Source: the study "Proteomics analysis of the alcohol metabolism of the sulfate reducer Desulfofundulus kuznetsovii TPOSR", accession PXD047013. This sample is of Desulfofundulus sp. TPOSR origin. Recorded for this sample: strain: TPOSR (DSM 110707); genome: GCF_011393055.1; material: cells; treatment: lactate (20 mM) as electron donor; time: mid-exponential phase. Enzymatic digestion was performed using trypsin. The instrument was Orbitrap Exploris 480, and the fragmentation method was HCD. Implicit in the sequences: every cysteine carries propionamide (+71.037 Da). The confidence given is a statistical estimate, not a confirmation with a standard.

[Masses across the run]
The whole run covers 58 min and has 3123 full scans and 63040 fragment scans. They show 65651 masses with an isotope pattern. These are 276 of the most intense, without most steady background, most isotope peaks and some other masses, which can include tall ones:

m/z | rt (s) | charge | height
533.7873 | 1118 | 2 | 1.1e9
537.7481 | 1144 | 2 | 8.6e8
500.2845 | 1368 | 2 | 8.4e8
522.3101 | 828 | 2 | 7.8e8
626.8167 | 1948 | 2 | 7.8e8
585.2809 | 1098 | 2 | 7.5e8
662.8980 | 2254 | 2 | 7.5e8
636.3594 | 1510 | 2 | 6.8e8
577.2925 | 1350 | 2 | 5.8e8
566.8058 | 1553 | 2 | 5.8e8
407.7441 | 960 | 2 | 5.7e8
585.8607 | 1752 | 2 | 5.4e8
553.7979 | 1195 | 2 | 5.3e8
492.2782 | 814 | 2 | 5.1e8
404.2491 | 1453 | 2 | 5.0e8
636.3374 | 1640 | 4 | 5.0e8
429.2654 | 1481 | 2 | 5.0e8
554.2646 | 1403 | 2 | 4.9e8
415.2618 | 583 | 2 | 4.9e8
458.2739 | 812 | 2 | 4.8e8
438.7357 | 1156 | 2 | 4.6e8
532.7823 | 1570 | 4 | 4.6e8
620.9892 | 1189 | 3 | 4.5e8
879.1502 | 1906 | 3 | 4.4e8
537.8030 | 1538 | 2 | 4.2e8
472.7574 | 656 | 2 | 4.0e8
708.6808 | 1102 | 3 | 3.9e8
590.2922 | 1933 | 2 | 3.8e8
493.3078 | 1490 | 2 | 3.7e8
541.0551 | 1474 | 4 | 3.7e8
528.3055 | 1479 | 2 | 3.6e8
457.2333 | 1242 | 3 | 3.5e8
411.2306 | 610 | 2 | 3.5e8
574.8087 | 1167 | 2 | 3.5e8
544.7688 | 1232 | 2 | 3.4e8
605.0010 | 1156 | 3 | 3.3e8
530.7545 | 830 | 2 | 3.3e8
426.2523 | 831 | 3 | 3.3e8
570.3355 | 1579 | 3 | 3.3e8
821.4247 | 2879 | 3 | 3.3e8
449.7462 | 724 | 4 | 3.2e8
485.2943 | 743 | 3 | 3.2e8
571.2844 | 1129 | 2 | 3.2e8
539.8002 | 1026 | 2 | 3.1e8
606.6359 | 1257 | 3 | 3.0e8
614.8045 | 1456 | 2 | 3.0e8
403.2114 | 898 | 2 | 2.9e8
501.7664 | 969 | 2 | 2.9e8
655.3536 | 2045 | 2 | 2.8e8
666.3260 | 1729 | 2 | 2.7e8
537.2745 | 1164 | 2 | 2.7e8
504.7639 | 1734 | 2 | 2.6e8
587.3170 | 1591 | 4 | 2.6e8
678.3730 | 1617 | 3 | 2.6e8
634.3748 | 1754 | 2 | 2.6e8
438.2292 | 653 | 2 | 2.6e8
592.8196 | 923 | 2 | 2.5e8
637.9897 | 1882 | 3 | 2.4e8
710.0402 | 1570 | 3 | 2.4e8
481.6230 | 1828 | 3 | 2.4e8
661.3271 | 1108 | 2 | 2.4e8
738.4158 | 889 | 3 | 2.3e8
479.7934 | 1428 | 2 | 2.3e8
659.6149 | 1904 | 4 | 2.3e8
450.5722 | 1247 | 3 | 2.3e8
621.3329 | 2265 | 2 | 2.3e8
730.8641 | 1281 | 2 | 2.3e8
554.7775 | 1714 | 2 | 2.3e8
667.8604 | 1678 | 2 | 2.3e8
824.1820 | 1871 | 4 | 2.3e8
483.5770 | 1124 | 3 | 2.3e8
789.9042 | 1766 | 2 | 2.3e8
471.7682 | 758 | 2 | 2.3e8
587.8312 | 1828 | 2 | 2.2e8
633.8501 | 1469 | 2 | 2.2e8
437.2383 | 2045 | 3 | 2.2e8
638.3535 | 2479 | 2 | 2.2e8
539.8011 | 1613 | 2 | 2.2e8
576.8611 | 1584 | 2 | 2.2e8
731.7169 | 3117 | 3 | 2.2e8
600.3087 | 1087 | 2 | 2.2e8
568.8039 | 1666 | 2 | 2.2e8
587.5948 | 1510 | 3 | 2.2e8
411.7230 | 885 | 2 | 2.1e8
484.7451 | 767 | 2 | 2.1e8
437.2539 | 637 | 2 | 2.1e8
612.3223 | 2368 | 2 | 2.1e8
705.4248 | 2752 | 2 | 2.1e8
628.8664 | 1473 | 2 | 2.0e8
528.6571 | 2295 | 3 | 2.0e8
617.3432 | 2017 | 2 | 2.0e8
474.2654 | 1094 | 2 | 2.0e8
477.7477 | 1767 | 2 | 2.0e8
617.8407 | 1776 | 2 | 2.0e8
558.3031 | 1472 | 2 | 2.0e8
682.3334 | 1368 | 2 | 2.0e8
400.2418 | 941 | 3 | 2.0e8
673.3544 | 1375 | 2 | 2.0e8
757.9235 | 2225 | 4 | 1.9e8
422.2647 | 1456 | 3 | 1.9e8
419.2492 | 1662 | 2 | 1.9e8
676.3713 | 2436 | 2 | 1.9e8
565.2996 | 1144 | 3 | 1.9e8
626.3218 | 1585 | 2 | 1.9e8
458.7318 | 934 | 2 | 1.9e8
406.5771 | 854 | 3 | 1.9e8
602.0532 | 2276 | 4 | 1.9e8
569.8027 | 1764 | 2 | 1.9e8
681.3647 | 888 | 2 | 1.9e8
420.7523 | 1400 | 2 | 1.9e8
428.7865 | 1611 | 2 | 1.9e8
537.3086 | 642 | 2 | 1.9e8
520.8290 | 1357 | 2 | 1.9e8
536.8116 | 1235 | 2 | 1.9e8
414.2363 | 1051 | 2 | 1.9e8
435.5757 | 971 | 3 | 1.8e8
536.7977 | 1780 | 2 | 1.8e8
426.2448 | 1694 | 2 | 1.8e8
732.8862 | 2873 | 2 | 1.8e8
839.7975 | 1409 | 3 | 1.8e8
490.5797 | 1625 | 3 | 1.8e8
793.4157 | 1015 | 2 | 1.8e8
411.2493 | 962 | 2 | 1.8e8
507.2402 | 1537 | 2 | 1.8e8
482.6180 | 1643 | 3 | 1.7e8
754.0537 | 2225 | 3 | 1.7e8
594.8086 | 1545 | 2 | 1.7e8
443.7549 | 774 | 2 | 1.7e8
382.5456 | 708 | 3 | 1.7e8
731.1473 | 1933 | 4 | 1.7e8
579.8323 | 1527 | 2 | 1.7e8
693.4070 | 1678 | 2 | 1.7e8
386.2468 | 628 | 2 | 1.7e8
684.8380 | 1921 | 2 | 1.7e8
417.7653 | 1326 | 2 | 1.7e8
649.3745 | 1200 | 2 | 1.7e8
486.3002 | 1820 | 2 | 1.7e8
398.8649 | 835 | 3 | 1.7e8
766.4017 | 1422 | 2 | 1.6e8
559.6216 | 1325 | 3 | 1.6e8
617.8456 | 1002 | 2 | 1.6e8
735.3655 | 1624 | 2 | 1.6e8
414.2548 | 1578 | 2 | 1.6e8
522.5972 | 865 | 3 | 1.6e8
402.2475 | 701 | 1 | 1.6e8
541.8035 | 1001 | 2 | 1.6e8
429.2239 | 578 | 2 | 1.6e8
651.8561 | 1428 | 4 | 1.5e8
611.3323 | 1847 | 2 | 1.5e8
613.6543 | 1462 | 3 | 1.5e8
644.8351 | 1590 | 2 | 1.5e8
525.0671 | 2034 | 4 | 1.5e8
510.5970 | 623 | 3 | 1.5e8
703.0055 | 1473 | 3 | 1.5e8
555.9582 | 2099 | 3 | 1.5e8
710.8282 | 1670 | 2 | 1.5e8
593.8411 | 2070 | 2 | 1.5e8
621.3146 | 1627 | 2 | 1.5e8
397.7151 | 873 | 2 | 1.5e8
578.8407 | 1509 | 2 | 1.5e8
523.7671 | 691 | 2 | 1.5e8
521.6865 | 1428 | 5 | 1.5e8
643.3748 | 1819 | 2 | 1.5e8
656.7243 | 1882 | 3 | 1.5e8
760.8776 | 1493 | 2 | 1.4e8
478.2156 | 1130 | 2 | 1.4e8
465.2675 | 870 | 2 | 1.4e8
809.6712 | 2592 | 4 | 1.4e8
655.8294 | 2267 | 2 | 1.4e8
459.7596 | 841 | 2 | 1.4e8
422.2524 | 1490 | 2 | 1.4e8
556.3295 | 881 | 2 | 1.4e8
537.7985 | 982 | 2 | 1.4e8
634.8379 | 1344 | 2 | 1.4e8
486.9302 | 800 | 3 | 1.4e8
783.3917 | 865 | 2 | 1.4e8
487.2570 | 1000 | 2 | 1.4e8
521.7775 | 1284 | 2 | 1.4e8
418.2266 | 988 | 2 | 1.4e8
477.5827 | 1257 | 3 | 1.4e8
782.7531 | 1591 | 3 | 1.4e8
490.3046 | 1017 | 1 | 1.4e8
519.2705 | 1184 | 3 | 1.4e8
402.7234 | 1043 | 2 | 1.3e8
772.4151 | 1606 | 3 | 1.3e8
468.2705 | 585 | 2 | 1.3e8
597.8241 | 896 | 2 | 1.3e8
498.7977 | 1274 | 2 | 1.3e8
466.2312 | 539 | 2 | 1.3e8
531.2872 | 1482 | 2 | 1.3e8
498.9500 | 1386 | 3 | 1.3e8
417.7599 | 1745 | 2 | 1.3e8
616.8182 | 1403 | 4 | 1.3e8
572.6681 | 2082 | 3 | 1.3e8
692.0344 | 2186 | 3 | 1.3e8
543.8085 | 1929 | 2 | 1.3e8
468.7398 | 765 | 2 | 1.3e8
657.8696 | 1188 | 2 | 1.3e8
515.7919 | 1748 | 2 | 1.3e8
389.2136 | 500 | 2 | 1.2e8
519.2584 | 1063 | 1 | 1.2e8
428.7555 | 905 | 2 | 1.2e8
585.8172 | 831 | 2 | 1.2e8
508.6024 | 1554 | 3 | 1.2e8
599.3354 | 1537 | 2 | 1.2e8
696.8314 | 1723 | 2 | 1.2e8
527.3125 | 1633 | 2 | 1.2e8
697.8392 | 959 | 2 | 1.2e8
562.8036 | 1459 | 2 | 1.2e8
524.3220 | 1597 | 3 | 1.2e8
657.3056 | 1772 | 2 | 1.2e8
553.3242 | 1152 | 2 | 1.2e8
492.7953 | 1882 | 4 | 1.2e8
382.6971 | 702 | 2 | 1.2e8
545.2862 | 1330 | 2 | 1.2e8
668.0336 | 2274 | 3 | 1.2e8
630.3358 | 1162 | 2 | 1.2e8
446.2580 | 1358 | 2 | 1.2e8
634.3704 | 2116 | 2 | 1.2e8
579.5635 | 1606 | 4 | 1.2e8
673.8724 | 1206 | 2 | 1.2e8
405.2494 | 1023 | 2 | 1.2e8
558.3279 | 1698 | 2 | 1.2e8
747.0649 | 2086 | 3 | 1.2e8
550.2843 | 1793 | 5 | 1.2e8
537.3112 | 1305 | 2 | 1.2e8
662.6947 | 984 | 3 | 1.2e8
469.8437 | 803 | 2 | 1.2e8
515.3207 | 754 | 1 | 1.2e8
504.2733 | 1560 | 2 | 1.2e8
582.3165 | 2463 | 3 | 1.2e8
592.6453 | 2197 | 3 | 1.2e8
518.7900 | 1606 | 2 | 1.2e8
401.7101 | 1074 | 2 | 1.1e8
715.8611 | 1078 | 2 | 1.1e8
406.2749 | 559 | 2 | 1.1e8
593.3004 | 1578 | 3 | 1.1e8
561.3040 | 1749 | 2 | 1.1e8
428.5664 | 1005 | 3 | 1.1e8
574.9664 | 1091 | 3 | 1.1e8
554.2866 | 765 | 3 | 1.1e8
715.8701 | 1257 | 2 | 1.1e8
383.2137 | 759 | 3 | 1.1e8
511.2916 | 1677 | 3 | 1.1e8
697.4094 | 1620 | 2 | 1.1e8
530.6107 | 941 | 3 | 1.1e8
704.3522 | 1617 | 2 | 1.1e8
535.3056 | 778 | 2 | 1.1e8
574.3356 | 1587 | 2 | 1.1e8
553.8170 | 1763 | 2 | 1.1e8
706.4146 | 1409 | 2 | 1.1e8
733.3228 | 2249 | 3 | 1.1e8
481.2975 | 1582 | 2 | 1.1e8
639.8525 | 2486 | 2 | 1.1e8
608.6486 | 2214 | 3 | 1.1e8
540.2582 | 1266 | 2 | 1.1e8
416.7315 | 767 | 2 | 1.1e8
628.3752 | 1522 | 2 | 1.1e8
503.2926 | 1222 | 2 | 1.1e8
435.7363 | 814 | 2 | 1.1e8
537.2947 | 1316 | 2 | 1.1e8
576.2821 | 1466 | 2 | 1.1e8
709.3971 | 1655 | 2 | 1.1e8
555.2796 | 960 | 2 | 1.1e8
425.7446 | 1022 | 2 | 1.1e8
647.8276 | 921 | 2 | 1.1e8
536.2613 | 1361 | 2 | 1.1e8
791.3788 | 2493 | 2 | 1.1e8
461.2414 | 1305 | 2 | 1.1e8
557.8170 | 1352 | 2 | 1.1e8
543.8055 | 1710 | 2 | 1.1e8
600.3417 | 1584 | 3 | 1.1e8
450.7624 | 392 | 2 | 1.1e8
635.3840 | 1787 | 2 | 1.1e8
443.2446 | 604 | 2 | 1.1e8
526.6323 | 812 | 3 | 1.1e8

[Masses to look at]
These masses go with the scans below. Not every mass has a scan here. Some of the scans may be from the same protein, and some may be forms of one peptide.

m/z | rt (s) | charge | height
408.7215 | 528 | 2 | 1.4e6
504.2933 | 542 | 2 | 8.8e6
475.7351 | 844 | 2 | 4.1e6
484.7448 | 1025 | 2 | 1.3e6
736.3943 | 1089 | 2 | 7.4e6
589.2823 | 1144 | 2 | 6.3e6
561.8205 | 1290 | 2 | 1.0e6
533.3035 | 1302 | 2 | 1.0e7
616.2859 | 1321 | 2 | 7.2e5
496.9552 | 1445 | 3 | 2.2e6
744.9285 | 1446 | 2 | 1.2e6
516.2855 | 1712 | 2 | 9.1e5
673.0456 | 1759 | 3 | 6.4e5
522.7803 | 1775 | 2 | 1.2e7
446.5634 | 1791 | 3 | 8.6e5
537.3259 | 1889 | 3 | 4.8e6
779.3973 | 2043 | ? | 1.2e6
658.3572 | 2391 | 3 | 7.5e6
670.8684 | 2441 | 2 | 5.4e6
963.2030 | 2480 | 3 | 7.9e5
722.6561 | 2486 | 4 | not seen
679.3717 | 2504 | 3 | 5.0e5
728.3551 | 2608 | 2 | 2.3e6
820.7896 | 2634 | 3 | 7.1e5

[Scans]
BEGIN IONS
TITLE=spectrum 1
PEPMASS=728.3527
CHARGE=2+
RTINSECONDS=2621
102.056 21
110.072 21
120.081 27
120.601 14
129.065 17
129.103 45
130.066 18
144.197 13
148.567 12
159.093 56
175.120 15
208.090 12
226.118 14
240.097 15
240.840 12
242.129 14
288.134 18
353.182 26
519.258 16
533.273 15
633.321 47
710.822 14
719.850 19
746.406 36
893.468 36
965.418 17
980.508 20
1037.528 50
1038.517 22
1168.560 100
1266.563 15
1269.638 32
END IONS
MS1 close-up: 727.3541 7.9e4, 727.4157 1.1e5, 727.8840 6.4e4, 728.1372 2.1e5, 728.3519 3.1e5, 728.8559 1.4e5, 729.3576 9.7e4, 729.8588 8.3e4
Assigned peaks: imm(E) 102.056, imm(F) 120.081, imm(W) 159.093, y1 175.120, b2 288.134, y5 633.321, parent-NH3++ 719.850, y6 746.406, y7 893.468, y8 980.508, y9 1037.528, y10 1168.560
Putative IDs:
1) WTMGSFIEESIR [99%]

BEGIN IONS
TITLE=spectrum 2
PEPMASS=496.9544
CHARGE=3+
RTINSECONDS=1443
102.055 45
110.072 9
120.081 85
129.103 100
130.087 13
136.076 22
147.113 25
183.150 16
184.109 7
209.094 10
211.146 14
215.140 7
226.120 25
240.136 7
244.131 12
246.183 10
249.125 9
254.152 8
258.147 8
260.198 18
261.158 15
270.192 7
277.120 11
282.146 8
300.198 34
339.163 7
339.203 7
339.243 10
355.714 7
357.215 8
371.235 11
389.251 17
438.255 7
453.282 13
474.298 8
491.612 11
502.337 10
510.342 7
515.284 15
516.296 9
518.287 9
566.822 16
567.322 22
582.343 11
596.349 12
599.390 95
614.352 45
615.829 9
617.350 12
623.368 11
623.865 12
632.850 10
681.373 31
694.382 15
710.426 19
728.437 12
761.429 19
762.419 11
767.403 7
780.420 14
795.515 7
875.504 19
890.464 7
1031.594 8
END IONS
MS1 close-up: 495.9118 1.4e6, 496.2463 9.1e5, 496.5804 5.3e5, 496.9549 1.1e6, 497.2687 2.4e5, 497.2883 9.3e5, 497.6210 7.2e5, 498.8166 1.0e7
Assigned peaks: imm(E) 102.055, imm(F) 120.081, y1-H2O 129.103, y1-NH3 130.087, y1 147.113, PL-CO internal 183.150, PL internal 211.146, LT internal 215.140, b2-H2O 226.120, b2 244.131, FE-CO internal 249.125, b5++ 258.147, y2 261.158, FE internal 277.120, y5++ 300.198, b3-H2O 339.203, PLK internal 339.243, y6-H2O++ 355.714, b3 357.215, y3 389.251, y7++ 438.255, PLKN internal 453.282, y4 502.337, b5 515.284, y9++ 516.296, y10++ 566.822, b6-H2O 596.349, y5 599.390, b6 614.352, y11++ 623.368, y11++ M+1 623.865, y6-H2O 710.426, y6 728.437, b7 761.429, y7 875.504, b8 890.464, y9 1031.594
Putative IDs:
1) DKLTGVFEPLKNK [99%]

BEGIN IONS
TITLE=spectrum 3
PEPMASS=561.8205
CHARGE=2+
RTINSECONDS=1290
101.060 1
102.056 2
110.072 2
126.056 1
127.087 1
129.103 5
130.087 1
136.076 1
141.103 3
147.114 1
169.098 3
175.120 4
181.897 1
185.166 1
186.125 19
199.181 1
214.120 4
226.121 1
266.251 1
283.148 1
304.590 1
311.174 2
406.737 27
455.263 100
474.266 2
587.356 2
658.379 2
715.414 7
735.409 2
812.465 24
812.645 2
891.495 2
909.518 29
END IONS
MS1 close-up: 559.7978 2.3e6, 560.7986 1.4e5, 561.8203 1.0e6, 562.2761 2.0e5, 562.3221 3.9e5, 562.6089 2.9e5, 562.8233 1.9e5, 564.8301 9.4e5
Assigned peaks: imm(E) 102.056, y1 175.120, a2 186.125, b2 214.120, PGA internal 226.121, b3 311.174, y8++ 406.737, y9++ 455.263, y4 474.266, y5 587.356, y7 715.414, y8 812.465, y9 909.518
Putative IDs:
1) NVPPGALGIER [99%]

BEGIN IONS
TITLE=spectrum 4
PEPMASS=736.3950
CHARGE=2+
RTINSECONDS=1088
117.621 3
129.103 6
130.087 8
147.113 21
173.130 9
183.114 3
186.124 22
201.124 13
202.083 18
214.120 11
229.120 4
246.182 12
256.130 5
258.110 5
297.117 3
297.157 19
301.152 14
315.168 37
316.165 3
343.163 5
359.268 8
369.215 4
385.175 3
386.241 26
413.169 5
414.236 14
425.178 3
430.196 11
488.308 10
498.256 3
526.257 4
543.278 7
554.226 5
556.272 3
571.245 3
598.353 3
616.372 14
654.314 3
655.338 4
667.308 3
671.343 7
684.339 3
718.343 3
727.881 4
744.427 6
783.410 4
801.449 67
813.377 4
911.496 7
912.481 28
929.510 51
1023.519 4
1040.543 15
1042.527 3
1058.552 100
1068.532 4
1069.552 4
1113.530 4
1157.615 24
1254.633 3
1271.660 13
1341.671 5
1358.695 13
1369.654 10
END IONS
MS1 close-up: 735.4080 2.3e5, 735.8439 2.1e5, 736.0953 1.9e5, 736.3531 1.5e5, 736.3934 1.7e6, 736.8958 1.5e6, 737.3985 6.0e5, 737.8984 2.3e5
Assigned peaks: y1-H2O 129.103, y1-NH3 130.087, y1 147.113, a2 173.130, b2-H2O 183.114, NV-CO internal 186.124, b2 201.124, SN internal 202.083, NV internal 214.120, VE internal 229.120, y2 246.182, EQ internal 258.110, b3-H2O 297.157, SNV internal 301.152, b3 315.168, NVE internal 343.163, y3 359.268, a4 386.241, b4 414.236, SNVE internal 430.196, y4 488.308, b5-NH3 526.257, b5 543.278, y5-H2O 598.353, y5 616.372, b6-NH3 654.314, b6 671.343, parent-NH3++ 727.881, y6 744.427, y7 801.449, y8-H2O 911.496, y8-NH3 912.481, y8 929.510, y9-H2O 1040.543, y9 1058.552, b10 1113.530, y10 1157.615, y11-NH3 1254.633, y11 1271.660, y12-NH3 1341.671, y12 1358.695
Putative IDs:
1) ISNVEQGQQELVK [99%]

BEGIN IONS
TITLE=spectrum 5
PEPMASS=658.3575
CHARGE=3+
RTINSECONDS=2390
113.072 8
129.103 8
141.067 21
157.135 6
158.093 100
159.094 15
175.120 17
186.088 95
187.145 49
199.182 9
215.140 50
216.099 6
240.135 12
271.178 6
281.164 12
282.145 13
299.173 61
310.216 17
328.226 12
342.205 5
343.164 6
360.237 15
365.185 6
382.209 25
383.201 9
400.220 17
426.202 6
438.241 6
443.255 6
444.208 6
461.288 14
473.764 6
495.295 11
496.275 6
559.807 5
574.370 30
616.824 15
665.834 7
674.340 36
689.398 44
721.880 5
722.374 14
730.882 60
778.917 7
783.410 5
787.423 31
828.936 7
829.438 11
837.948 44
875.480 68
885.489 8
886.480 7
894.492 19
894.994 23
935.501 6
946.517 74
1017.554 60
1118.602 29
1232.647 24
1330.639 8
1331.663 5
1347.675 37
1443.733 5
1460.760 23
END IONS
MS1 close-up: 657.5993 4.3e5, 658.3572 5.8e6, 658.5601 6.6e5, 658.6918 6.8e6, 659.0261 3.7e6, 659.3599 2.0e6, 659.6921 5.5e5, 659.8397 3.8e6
Assigned peaks: a2 158.093, imm(W) 159.094, y1 175.120, b2 186.088, LT-CO internal 187.145, LT internal 215.140, NT internal 216.099, a3 271.178, b3-H2O 281.164, b3-NH3 282.145, b3 299.173, LTI-H2O internal 310.216, LTI internal 328.226, ILD internal 342.205, LDN internal 343.164, y3 360.237, b4-H2O 382.209, b4 400.220, y7++ 438.241, TILD internal 443.255, LDNT internal 444.208, y4 461.288, y8++ 473.764, b5-H2O 495.295, b5-NH3 496.275, y10++ 559.807, y5 574.370, y11++ 616.824, y12++ 674.340, y6 689.398, y13-H2O++ 721.880, y13-NH3++ 722.374, y13++ 730.882, y14-NH3++ 778.917, y14++ 787.423, y15-H2O++ 828.936, y15-NH3++ 829.438, y15++ 837.948, y7 875.480, y16-H2O++ 885.489, y16++ 894.492, y16++ M+1 894.994, y8 946.517, y9 1017.554, y10 1118.602, y11 1232.647, y12-NH3 1330.639, y12 1347.675, y13-NH3 1443.733, y13 1460.760
Putative IDs:
1) NALTILDNTAAWDLTGKR [99%]

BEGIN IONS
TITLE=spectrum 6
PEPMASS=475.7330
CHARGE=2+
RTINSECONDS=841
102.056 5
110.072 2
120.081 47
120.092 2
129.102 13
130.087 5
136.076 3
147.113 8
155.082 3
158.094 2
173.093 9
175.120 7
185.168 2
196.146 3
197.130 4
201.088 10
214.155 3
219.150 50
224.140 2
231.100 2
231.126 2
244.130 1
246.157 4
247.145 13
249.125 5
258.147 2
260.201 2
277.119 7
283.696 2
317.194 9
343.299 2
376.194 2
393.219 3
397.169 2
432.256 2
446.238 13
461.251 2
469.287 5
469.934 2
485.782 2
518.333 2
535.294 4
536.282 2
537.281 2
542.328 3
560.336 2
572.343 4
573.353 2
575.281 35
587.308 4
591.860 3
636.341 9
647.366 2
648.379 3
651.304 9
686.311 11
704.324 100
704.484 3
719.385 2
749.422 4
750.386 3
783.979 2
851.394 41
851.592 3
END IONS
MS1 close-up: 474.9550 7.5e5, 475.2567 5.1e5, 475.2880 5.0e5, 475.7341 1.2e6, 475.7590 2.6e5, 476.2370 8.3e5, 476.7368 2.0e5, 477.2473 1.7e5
Assigned peaks: imm(E) 102.056, imm(F) 120.081, y1-NH3 158.094, y1 175.120, a2 219.150, y2 246.157, b2 247.145, FE-CO internal 249.125, FE internal 277.119, y3 317.194, y4 446.238, y5 575.281, y6-H2O 686.311, y6 704.324, y7 851.394
Putative IDs:
1) VFEEEAAR [99%]
Likely interfering peptide: AEITAAM[Oxidation]VK, 2+, precursor 475.26. Ions: y1 147.113, b2 201.088, y3 393.219, y5 535.294, y6 636.341, y7 749.422

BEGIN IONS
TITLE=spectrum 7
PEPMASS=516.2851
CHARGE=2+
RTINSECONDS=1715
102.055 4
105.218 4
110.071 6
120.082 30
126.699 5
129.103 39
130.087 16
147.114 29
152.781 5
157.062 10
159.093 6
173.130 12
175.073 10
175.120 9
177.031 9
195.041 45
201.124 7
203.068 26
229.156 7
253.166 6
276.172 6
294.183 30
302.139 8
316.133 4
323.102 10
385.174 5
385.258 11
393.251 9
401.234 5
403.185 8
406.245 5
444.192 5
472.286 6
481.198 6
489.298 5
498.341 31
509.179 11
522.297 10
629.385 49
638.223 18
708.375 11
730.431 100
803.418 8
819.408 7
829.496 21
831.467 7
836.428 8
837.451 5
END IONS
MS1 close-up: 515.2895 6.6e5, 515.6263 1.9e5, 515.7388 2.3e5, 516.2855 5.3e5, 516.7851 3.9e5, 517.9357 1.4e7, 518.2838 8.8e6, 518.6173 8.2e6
Assigned peaks: VT-CO internal 173.130, a2 175.073, VT internal 201.124, b2 203.068, y2 229.156, b3 302.139, b4-H2O 385.174, y3 385.258, MIR internal 401.234, b4 403.185, y7-H2O++ 406.245, y4 498.341, y5 629.385, y6 730.431, b7 803.418, y7 829.496
Putative IDs:
1) SDVTMIRPL [99%]

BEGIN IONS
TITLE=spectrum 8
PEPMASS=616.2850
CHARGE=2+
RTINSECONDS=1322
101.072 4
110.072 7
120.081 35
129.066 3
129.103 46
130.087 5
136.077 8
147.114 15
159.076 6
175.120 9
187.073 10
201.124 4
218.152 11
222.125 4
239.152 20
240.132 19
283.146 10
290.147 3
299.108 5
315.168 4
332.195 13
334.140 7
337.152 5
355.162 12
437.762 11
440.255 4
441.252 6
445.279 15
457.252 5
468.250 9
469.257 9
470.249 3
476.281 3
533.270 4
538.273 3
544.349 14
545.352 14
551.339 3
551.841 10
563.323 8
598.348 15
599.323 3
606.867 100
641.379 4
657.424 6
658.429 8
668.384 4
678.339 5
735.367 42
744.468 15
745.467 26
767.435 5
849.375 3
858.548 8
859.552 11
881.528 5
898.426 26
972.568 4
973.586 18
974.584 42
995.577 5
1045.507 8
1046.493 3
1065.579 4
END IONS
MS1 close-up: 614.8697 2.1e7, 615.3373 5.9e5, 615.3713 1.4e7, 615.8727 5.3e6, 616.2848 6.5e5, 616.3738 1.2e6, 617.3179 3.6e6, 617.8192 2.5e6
Assigned peaks: imm(F) 120.081, imm(Y) 136.077, a2 159.076, y1 175.120, b2 187.073, b3 334.140, y4 476.281, y5 563.323, y6 678.339, y7 735.367, y8 898.426, y9 1045.507
Putative IDs:
1) GEFYGDSSTLR [99%]
Likely interfering peptide: QKDLSIVLNAK, 2+, precursor 614.87. Ions: y1 147.114, y2 218.152, y3 332.195, y4 445.279, y5 544.349, y7 744.468

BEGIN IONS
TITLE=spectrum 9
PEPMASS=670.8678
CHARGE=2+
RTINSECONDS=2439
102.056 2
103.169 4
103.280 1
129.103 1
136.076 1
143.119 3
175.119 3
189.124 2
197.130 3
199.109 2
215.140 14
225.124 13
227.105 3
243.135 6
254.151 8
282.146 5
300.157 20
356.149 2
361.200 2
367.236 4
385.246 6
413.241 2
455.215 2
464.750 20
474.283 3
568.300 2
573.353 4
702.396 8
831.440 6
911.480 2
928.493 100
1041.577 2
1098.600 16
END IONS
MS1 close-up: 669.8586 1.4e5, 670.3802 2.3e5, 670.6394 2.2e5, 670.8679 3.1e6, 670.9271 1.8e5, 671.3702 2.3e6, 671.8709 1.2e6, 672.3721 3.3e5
Assigned peaks: a1 102.056, y1 175.119, PE-CO internal 199.109, a2 215.140, b2-H2O 225.124, PE internal 227.105, b2 243.135, b3-H2O 282.146, b3 300.157, PEE internal 356.149, y2 361.200, a4 385.246, b4 413.241, PEEV internal 455.215, y7++ 464.750, y3 474.283, PEEVL internal 568.300, y4 573.353, y5 702.396, y6 831.440, y7 928.493, y8 1041.577, y9 1098.600
Putative IDs:
1) ELGLPEEVLWR [99%]

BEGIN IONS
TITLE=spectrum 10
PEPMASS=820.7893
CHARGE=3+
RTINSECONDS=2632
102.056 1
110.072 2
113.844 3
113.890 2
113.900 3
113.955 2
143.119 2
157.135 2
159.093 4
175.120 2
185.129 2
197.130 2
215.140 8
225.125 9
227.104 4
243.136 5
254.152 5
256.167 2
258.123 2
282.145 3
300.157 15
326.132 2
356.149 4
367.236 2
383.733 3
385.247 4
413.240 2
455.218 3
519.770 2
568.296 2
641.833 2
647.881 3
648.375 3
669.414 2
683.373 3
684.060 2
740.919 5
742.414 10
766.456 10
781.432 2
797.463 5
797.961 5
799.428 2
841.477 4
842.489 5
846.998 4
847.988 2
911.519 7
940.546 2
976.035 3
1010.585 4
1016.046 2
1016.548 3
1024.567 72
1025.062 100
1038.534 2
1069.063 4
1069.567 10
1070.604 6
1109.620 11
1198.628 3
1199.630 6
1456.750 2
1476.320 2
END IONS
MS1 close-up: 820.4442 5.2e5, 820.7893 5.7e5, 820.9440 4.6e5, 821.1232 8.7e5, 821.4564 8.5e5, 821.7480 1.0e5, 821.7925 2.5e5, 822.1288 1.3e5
Compared with scan 9, the neutral mass is about 1119.63 Da heavier. Recurring here: that scan's b2, b3, b4 and y1. Moved by the same mass, divided by the ion's charge: that scan's y7++ to 1024.567 (y18++ here).
Assigned peaks: a1 102.056, LA-CO internal 157.135, imm(W) 159.093, y1 175.120, LA internal 185.129, a2 215.140, b2-H2O 225.125, PE internal 227.104, b2 243.136, b3-H2O 282.145, b3 300.157, PEE internal 356.149, y8++ 383.733, a4 385.247, b4 413.240, PEEV internal 455.218, y12++ 647.881, y7 669.414, y13++ 740.919, y8 766.456, y14++ 797.463, y14++ M+1 797.961, y15++ 846.998, y16++ 911.519, y17++ 976.035, y10 1010.585, y18-NH3++ 1016.046, y18-NH3++ M+1 1016.548, y18++ 1024.567, y18++ M+1 1025.062, y20++ 1109.620
Putative IDs:
1) ELGLPEEVLWRQPFPGPGLAVR [99%]

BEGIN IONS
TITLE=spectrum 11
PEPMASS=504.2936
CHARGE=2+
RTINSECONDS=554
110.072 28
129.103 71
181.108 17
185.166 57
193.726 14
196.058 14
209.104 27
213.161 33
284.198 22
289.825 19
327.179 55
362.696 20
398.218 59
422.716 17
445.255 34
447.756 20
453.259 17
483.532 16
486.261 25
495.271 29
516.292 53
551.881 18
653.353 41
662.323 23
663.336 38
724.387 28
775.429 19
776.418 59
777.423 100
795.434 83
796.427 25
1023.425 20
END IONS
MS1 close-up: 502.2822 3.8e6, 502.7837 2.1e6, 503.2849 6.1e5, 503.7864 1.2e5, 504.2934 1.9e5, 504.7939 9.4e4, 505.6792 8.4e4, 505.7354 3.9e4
Assigned peaks: imm(H) 110.072, AH-CO internal 181.108, a2 185.166, AH internal 209.104, b2 213.161, b3 284.198, y7++ 327.179, y8++ 362.696, y9++ 398.218, y5 445.255, y10++ 447.756, y6 516.292, y7 653.353, y8 724.387, y9 795.434
Putative IDs:
1) LVAAHAAAGAR [99%]

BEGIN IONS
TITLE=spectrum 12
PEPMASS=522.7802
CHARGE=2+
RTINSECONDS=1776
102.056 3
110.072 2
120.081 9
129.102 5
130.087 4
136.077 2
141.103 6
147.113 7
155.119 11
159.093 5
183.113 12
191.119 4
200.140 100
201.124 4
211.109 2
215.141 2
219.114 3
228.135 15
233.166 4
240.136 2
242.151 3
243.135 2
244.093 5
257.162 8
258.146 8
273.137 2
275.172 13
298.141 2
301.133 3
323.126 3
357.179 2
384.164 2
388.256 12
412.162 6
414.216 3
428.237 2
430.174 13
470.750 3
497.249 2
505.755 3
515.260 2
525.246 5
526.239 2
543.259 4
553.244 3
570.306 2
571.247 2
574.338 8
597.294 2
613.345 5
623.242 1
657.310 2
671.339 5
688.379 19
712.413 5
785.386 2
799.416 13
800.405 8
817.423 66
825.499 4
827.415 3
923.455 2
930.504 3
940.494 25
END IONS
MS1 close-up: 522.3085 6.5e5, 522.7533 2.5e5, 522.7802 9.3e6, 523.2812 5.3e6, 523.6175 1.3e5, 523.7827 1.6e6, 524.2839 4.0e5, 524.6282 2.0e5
Assigned peaks: imm(E) 102.056, y1-H2O 129.102, y1-NH3 130.087, y1 147.113, imm(W) 159.093, a2 200.140, b2-NH3 211.109, IE-CO internal 215.141, b2 228.135, LQ internal 242.151, IE internal 243.135, EN internal 244.093, y2-H2O 257.162, y2-NH3 258.146, NW-CO internal 273.137, y2 275.172, NW internal 301.133, b3 357.179, y3 388.256, ENW-H2O internal 412.162, NWL internal 414.216, ENW internal 430.174, IENW internal 543.259, y4 574.338, y5 688.379, y6-H2O 799.416, y6 817.423, y7 930.504
Putative IDs:
1) NIENWLQK [99%]

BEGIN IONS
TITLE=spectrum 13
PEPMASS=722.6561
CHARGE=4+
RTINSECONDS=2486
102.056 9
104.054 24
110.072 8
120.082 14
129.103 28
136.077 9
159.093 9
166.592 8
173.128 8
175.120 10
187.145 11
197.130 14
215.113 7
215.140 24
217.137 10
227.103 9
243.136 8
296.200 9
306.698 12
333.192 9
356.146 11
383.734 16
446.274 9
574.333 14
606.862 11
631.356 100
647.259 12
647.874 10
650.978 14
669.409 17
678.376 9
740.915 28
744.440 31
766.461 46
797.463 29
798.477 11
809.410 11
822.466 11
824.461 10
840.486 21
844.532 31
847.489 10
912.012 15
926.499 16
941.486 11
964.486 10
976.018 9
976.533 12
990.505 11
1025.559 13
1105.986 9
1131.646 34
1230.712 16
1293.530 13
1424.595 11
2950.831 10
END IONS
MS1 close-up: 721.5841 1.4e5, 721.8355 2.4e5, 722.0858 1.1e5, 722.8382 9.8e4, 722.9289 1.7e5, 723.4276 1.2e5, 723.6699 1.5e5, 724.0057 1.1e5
Against scan 10, the neutral mass is about 427.25 Da heavier. The peaks in common include scan 10's b2, y1, y7, y8, y8++, y12++, y13++ and y14++. Shifted by that mass: that scan's b4 to 840.486 (b8 here).
Assigned peaks: a1 102.056, imm(F) 120.082, imm(W) 159.093, y1 175.120, a2 215.140, b2 243.136, y6++ 306.698, PEE internal 356.146, y8++ 383.734, y12++ 647.874, y7 669.409, y13++ 740.915, y8 766.461, y14++ 797.463, b8-H2O 822.466, b8 840.486
Putative IDs:
1) ELGKELGLPEEVLWRQPFPGPGLAVR [90%]

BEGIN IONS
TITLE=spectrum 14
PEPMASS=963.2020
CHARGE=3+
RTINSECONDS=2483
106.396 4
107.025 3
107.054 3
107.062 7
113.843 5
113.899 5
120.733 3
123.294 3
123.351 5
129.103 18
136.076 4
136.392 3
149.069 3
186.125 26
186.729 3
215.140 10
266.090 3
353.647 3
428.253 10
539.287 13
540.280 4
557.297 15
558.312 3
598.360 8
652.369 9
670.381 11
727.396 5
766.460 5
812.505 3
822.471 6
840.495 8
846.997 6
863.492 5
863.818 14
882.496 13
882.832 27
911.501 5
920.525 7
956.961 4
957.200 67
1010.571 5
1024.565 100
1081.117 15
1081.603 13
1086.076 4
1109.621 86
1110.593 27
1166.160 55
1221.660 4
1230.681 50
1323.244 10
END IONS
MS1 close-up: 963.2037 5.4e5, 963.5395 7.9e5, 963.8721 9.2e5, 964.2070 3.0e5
Compared with scan 10, the neutral mass is about 427.24 Da heavier. Recurring here: that scan's y8, y10, y15++, y16++, y18++ and y20++. Shifted by that mass: scan 10's b2 to 670.381 (b6 here), b3 to 727.396 (b7 here), b4 to 840.495 (b8 here).
Assigned peaks: GK internal 186.125, a2 215.140, b4 428.253, b5-H2O 539.287, b5-NH3 540.280, b5 557.297, b6-H2O 652.369, b6 670.381, b7 727.396, y8 766.460, b8-H2O 822.471, b8 840.495, y15++ 846.997, y23+++ 863.492, y24+++ 882.496, y24+++ M+1 882.832, y16++ 911.501, b9-NH3 920.525, parent-H2O+++ 957.200, y10 1010.571, y18++ 1024.565, y19++ 1081.117, y20++ 1109.621, y21++ 1166.160, y22-H2O++ 1221.660, y22++ 1230.681, y24++ 1323.244
Putative IDs:
1) ELGKELGLPEEVLWRQPFPGPGLAVR [90%]

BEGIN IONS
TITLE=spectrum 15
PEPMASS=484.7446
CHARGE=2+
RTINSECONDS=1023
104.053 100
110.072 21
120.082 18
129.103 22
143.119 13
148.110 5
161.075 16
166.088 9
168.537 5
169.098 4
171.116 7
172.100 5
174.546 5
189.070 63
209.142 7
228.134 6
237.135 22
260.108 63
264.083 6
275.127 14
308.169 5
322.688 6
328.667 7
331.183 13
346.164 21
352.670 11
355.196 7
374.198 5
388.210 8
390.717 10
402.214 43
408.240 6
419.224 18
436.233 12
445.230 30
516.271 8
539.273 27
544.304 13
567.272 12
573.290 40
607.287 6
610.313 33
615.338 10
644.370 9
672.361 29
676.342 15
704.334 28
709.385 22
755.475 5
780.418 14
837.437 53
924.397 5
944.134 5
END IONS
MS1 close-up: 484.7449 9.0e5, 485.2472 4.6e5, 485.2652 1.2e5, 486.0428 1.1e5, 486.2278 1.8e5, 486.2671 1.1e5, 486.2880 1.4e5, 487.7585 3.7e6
Assigned peaks: imm(M) 104.053, imm(H) 110.072, imm(F) 120.082, AV-CO internal 143.119, a2 161.075, y1 166.088, AV internal 171.116, b2 189.070, HV-CO internal 209.142, GAV internal 228.134, HV internal 237.135, b3 260.108, HH internal 275.127, AHH internal 346.164, b7++ 352.670, y6++ 355.196, HHV internal 374.198, y7++ 390.717, y3 402.214, y8++ 419.224, VAHH internal 445.230, y4 539.273, b6 567.272, y5 610.313, a7 676.342, b7 704.334, y6 709.385, y7 780.418, y8 837.437
Putative IDs:
1) MGAVAHHVF [99%]

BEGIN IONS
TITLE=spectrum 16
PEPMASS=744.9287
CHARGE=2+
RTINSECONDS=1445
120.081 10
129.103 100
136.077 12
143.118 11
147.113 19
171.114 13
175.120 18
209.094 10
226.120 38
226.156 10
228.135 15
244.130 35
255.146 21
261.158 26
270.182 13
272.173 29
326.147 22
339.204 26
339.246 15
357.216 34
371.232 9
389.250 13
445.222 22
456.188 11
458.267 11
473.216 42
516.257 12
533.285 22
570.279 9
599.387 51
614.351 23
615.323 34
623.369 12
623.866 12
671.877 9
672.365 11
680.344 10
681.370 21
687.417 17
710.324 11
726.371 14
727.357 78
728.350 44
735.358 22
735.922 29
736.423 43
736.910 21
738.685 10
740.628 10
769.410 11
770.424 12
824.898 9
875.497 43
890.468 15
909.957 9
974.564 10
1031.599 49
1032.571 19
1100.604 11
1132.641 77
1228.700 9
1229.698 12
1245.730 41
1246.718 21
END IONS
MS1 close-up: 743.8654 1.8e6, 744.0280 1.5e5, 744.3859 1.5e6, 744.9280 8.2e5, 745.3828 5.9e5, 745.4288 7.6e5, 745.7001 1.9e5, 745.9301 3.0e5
The same neutral mass as scan 2, in a different charge state and at about the same time. The peaks in common include scan 2's b8, y1, y2, y3, y5, y7, y9 and y11++.
Assigned peaks: imm(F) 120.081, y1-H2O 129.103, y1 147.113, b2-H2O 226.120, b2 244.130, y2 261.158, b3-H2O 339.204, b3 357.216, LTGV internal 371.232, y3 389.250, b4 458.267, y5 599.387, b6 614.351, y11++ 623.369, y11++ M+1 623.866, b12++ 671.877, y12++ 687.417, parent-H2O++ 735.922, parent-NH3++ 736.423, y7 875.497, b8 890.468, y8 974.564, y9 1031.599, b10 1100.604, y10 1132.641, b11 1228.700, b11 M+1 1229.698, y11 1245.730
Putative IDs:
1) DKLTGVFEPLKNK [99%]

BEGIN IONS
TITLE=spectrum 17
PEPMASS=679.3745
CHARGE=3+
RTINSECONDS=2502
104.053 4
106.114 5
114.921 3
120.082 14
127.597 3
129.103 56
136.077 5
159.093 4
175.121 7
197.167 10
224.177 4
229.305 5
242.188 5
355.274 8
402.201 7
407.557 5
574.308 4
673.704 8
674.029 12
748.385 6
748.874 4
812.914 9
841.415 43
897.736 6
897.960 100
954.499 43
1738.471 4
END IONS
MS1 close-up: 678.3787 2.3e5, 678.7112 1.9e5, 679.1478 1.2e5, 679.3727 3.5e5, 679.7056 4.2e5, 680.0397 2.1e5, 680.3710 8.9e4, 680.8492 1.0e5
Assigned peaks: imm(F) 120.082, y1 175.121, b2-H2O 224.177, b2 242.188, b3 355.274, parent-NH3+++ 673.704, y12++ 748.385, y13++ 812.914, y14++ 841.415, y15++ 897.960, y16++ 954.499
Putative IDs:
1) KIIGEEFIRVFEEEAAR [90%]

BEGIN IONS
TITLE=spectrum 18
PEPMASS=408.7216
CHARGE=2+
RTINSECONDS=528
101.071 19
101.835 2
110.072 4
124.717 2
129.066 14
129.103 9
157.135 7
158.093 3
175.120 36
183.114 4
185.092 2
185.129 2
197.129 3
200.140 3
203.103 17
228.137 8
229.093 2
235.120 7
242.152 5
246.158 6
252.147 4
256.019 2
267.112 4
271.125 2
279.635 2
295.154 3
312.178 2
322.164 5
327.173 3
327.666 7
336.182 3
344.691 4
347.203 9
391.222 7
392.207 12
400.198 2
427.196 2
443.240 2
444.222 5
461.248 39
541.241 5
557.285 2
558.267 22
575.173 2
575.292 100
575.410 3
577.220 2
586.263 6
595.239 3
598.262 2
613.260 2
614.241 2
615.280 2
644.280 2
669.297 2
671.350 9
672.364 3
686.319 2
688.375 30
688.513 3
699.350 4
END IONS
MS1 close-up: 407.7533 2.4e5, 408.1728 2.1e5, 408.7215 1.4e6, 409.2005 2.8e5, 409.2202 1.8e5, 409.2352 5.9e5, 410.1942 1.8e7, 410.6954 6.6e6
Assigned peaks: a2 101.071, b2 129.066, AL-CO internal 157.135, y1-NH3 158.093, y1 175.120, AL internal 185.129, LN-CO internal 200.140, LN internal 228.137, NN internal 229.093, b3 242.152, y2 246.158, y5-NH3++ 279.635, y6-NH3++ 336.182, y6++ 344.691, y3 347.203, y4-H2O 443.240, y4-NH3 444.222, y4 461.248, y5-H2O 557.285, y5-NH3 558.267, y5 575.292, y6-NH3 671.350, y6 688.375
Putative IDs:
1) GALNNTAR [99%]

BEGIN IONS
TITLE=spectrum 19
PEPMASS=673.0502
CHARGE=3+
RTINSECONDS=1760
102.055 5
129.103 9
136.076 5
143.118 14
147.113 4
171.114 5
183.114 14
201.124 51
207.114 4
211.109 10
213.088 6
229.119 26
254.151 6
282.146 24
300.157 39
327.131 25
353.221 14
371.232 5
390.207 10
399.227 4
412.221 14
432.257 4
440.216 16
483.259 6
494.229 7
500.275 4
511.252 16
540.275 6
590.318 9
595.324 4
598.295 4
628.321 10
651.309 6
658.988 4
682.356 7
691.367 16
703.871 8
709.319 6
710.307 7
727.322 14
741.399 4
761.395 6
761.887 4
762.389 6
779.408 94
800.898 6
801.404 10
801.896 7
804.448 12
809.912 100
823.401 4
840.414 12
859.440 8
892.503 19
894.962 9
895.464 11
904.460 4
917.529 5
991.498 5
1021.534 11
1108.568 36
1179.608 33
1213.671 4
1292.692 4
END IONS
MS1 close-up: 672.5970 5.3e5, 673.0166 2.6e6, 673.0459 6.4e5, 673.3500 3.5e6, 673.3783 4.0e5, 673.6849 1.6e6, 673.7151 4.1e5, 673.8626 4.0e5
Assigned peaks: imm(E) 102.055, y1-H2O 129.103, a2 143.118, y1 147.113, b2 171.114, b10++ 500.275, y6 590.318, y12++ 595.324, y7 691.367, y8 804.448, y9 917.529, b12 1213.671
Putative IDs:
1) GLRPVFGTNGTLITGSVAEK [90%]
Likely interfering peptide: EVAVPDNLASEIPSYREK, 3+, precursor 673.02. Ions: b2 229.119, b3 300.157, b4 399.227, y3 432.257, y5 682.356, y6 779.408, y8 1021.534, y9 1108.568, y10 1179.608, y11 1292.692

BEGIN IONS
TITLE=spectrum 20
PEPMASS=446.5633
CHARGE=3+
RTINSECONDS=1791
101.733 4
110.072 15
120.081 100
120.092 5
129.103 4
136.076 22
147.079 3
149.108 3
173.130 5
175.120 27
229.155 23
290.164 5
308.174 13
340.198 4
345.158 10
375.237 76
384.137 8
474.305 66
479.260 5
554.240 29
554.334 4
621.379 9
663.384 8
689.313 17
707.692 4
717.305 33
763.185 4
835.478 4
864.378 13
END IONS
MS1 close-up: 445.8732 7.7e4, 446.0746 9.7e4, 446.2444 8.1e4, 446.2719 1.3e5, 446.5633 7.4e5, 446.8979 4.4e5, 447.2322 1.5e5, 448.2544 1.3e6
Assigned peaks: imm(H) 110.072, imm(F) 120.081, imm(Y) 136.076, y1 175.120, b3-H2O 290.164, b3 308.174, y3 375.237, HMD internal 384.137, y4 474.305, b5 554.240, y5 621.379, a6 689.313, b6 717.305, b7 864.378
Putative IDs:
1) AVHMDYFVSIR [99%]

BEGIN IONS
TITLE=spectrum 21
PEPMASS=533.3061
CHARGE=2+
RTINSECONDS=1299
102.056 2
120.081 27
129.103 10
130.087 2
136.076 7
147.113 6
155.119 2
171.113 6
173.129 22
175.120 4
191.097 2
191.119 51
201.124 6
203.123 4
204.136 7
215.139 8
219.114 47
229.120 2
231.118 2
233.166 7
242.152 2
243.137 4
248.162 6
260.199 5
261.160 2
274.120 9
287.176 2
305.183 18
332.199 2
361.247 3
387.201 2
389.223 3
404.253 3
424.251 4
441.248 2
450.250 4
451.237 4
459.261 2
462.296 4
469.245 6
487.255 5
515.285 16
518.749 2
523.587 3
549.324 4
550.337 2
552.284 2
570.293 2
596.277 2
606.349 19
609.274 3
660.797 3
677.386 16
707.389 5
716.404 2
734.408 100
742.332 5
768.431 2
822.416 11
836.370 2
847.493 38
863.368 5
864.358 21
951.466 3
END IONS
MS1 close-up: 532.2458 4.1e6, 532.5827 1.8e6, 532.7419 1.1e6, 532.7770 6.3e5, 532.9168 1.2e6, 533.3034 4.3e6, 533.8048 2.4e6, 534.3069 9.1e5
Assigned peaks: imm(F) 120.081, y1-H2O 129.103, y1-NH3 130.087, y1 147.113, IG internal 171.113, a2 191.119, TI internal 215.139, b2 219.114, FI-CO internal 233.166, IGA internal 242.152, y2 248.162, FI internal 261.160, b3 332.199, y3 361.247, b4 389.223, y9++ 424.251, y4 462.296, y5 549.324, y6 606.349, y7 677.386, y8-H2O 716.404, y8 734.408, y9 847.493
Putative IDs:
1) AFIGAGSTITK [99%]

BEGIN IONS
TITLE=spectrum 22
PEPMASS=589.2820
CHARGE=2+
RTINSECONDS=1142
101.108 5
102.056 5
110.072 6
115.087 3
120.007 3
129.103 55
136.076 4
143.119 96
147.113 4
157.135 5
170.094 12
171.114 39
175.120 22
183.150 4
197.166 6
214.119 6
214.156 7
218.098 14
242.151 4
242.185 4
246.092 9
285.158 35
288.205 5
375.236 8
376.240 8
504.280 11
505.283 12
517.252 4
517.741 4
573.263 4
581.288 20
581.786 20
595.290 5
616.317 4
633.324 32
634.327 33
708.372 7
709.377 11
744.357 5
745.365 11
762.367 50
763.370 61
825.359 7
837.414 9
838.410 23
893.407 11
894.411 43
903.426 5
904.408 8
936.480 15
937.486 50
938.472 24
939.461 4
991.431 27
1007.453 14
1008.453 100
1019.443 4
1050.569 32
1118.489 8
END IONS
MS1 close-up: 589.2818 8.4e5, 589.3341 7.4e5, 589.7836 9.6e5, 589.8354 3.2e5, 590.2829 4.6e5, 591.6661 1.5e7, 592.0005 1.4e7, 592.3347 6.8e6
Assigned peaks: imm(E) 102.056, a2 143.119, b2 171.114, y1 175.120, b3 285.158, y2 288.205, y3 375.236, y4 504.280, y5 633.324, y6-H2O 744.357, y6 762.367, y7 893.407, y8 1007.453
Putative IDs:
1) AVNMEEESLR [99%]
Likely interfering peptide: KLVEIQYER, 2+, precursor 589.33. Ions: y4 595.290, y5 708.372, y6 837.414, y7 936.480

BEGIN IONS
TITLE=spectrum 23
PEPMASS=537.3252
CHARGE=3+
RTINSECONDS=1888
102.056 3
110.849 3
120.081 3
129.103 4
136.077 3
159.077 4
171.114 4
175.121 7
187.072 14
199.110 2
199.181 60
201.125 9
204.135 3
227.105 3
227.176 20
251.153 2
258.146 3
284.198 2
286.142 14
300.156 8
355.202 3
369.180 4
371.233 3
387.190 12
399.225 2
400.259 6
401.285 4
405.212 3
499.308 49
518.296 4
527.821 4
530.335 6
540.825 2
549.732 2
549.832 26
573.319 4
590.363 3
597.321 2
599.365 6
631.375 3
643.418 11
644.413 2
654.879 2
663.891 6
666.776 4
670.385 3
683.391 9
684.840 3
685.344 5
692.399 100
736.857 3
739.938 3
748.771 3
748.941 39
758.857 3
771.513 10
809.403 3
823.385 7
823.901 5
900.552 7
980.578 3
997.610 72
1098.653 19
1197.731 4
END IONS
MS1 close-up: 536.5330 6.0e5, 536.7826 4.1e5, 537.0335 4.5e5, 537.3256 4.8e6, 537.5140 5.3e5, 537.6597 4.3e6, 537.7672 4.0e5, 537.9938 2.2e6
Assigned peaks: imm(E) 102.056, GE-CO internal 159.077, LG internal 171.114, y1 175.121, GE internal 187.072, TP internal 199.110, a2 199.181, VT internal 201.125, PE internal 227.105, b2 227.176, EK internal 258.146, b3 284.198, GEV internal 286.142, LGE internal 300.156, PEK internal 355.202, EKL internal 371.233, GEVT internal 387.190, LGEV internal 399.225, y8++ 499.308, y4 530.335, b10++ 540.825, y9++ 549.832, y10-H2O++ 590.363, y10++ 599.365, y5 643.418, y11-H2O++ 654.879, y11++ 663.891, y12-H2O++ 683.391, y12++ 692.399, y13-H2O++ 739.938, y13++ 748.941, y6 771.513, y7 900.552, y8-NH3 980.578, y8 997.610, y9 1098.653, y10 1197.731
Putative IDs:
1) ILGEVTPEKLE[Methyl]IVR [80%]

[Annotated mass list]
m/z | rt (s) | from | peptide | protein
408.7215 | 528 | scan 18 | GALNNTAR | tRNA(Ile)-lysidine synthetase, N-terminal domain-containing protein (A0A1M6ELS6)
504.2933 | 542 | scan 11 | LVAAHAAAGAR | glmU
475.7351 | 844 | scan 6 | VFEEEAAR | guaA
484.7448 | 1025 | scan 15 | MGAVAHHVF | Putative heme d1 biosynthesis radical SAM protein NirJ2 (A0A1M6L7A9)
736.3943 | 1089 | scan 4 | ISNVEQGQQELVK | Chromosome partition protein Smc (A0A1M6IZG0)
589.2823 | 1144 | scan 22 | AVNMEEESLR | Putative heme d1 biosynthesis radical SAM protein NirJ2 (A0A1M6L7A9)
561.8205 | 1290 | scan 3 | NVPPGALGIER | glmU
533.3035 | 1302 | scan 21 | AFIGAGSTITK | glmU
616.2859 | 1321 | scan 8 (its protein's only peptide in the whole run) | GEFYGDSSTLR | Oligosaccharide amylase (A0A1M6EYI8) (rests on one peptide)
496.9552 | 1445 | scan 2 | DKLTGVFEPLKNK | DUF2442 domain-containing protein (A0A6N7IQK5)
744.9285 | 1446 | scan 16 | DKLTGVFEPLKNK | DUF2442 domain-containing protein (A0A6N7IQK5)
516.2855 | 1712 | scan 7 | SDVTMIRPL | tRNA(Ile)-lysidine synthetase, N-terminal domain-containing protein (A0A1M6ELS6)
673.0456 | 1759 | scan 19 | GLRPVFGTNGTLITGSVAEK | Putative heme d1 biosynthesis radical SAM protein NirJ2 (A0A1M6L7A9)
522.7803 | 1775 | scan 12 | NIENWLQK | glmU
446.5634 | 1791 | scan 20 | AVHMDYFVSIR | Chromosome partition protein Smc (A0A1M6IZG0)
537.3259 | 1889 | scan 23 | ILGEVTPEKLE[Methyl]IVR (uncertain) | guaA, if the peptide is right
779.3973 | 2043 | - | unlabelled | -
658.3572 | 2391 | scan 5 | NALTILDNTAAWDLTGKR | DUF2442 domain-containing protein (A0A6N7IQK5)
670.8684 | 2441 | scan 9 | ELGLPEEVLWR | guaA
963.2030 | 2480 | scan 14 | ELGKELGLPEEVLWRQPFPGPGLAVR | guaA
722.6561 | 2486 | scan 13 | ELGKELGLPEEVLWRQPFPGPGLAVR | guaA
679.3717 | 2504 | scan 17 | KIIGEEFIRVFEEEAAR | guaA
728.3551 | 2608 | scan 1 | WTMGSFIEESIR | a variant or close relative of guaA
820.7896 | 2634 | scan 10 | ELGLPEEVLWRQPFPGPGLAVR | guaA

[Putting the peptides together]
- Scans 1, 6, 9, 10, 13, 14 and 17: 6 peptides of GMP synthase [glutamine-hydrolyzing] (guaA, A0A1M6IVY8, Desulfofundulus thermosubterraneus) or of its close relatives. Scan 23 may belong here too.
- Scans 2, 5 and 16: 2 peptides of DUF2442 domain-containing protein (GFC01_06255, A0A6N7IQK5, Desulfofundulus thermobenzoicus). These scans cover residues 35-47 and 52-69 of its 99 residues.
- Scans 3, 11, 12 and 21: 4 peptides of Bifunctional protein GlmU (glmU, A0A1M6CUI8, Desulfofundulus thermosubterraneus). These scans cover residues 114-124, 418-439 and 444-451 of its 461 residues.
- Scans 4 and 20: 2 peptides of Chromosome partition protein Smc (SAMN02745219_02459, A0A1M6IZG0, Desulfofundulus thermosubterraneus). These scans cover residues 104-116 and 204-214 of its 255 residues.
- Scans 7 and 18: 2 peptides of tRNA(Ile)-lysidine synthetase, N-terminal domain-containing protein (SAMN02745219_01244, A0A1M6ELS6, Desulfofundulus thermosubterraneus). These scans cover residues 116-123 and 165-173 of its 243 residues.
- Scans 15, 19 and 22: 3 peptides of Putative heme d1 biosynthesis radical SAM protein NirJ2 (SAMN02745219_03071, A0A1M6L7A9, Desulfofundulus thermosubterraneus). These scans cover residues 74-93, 165-173 and 181-190 of its 333 residues.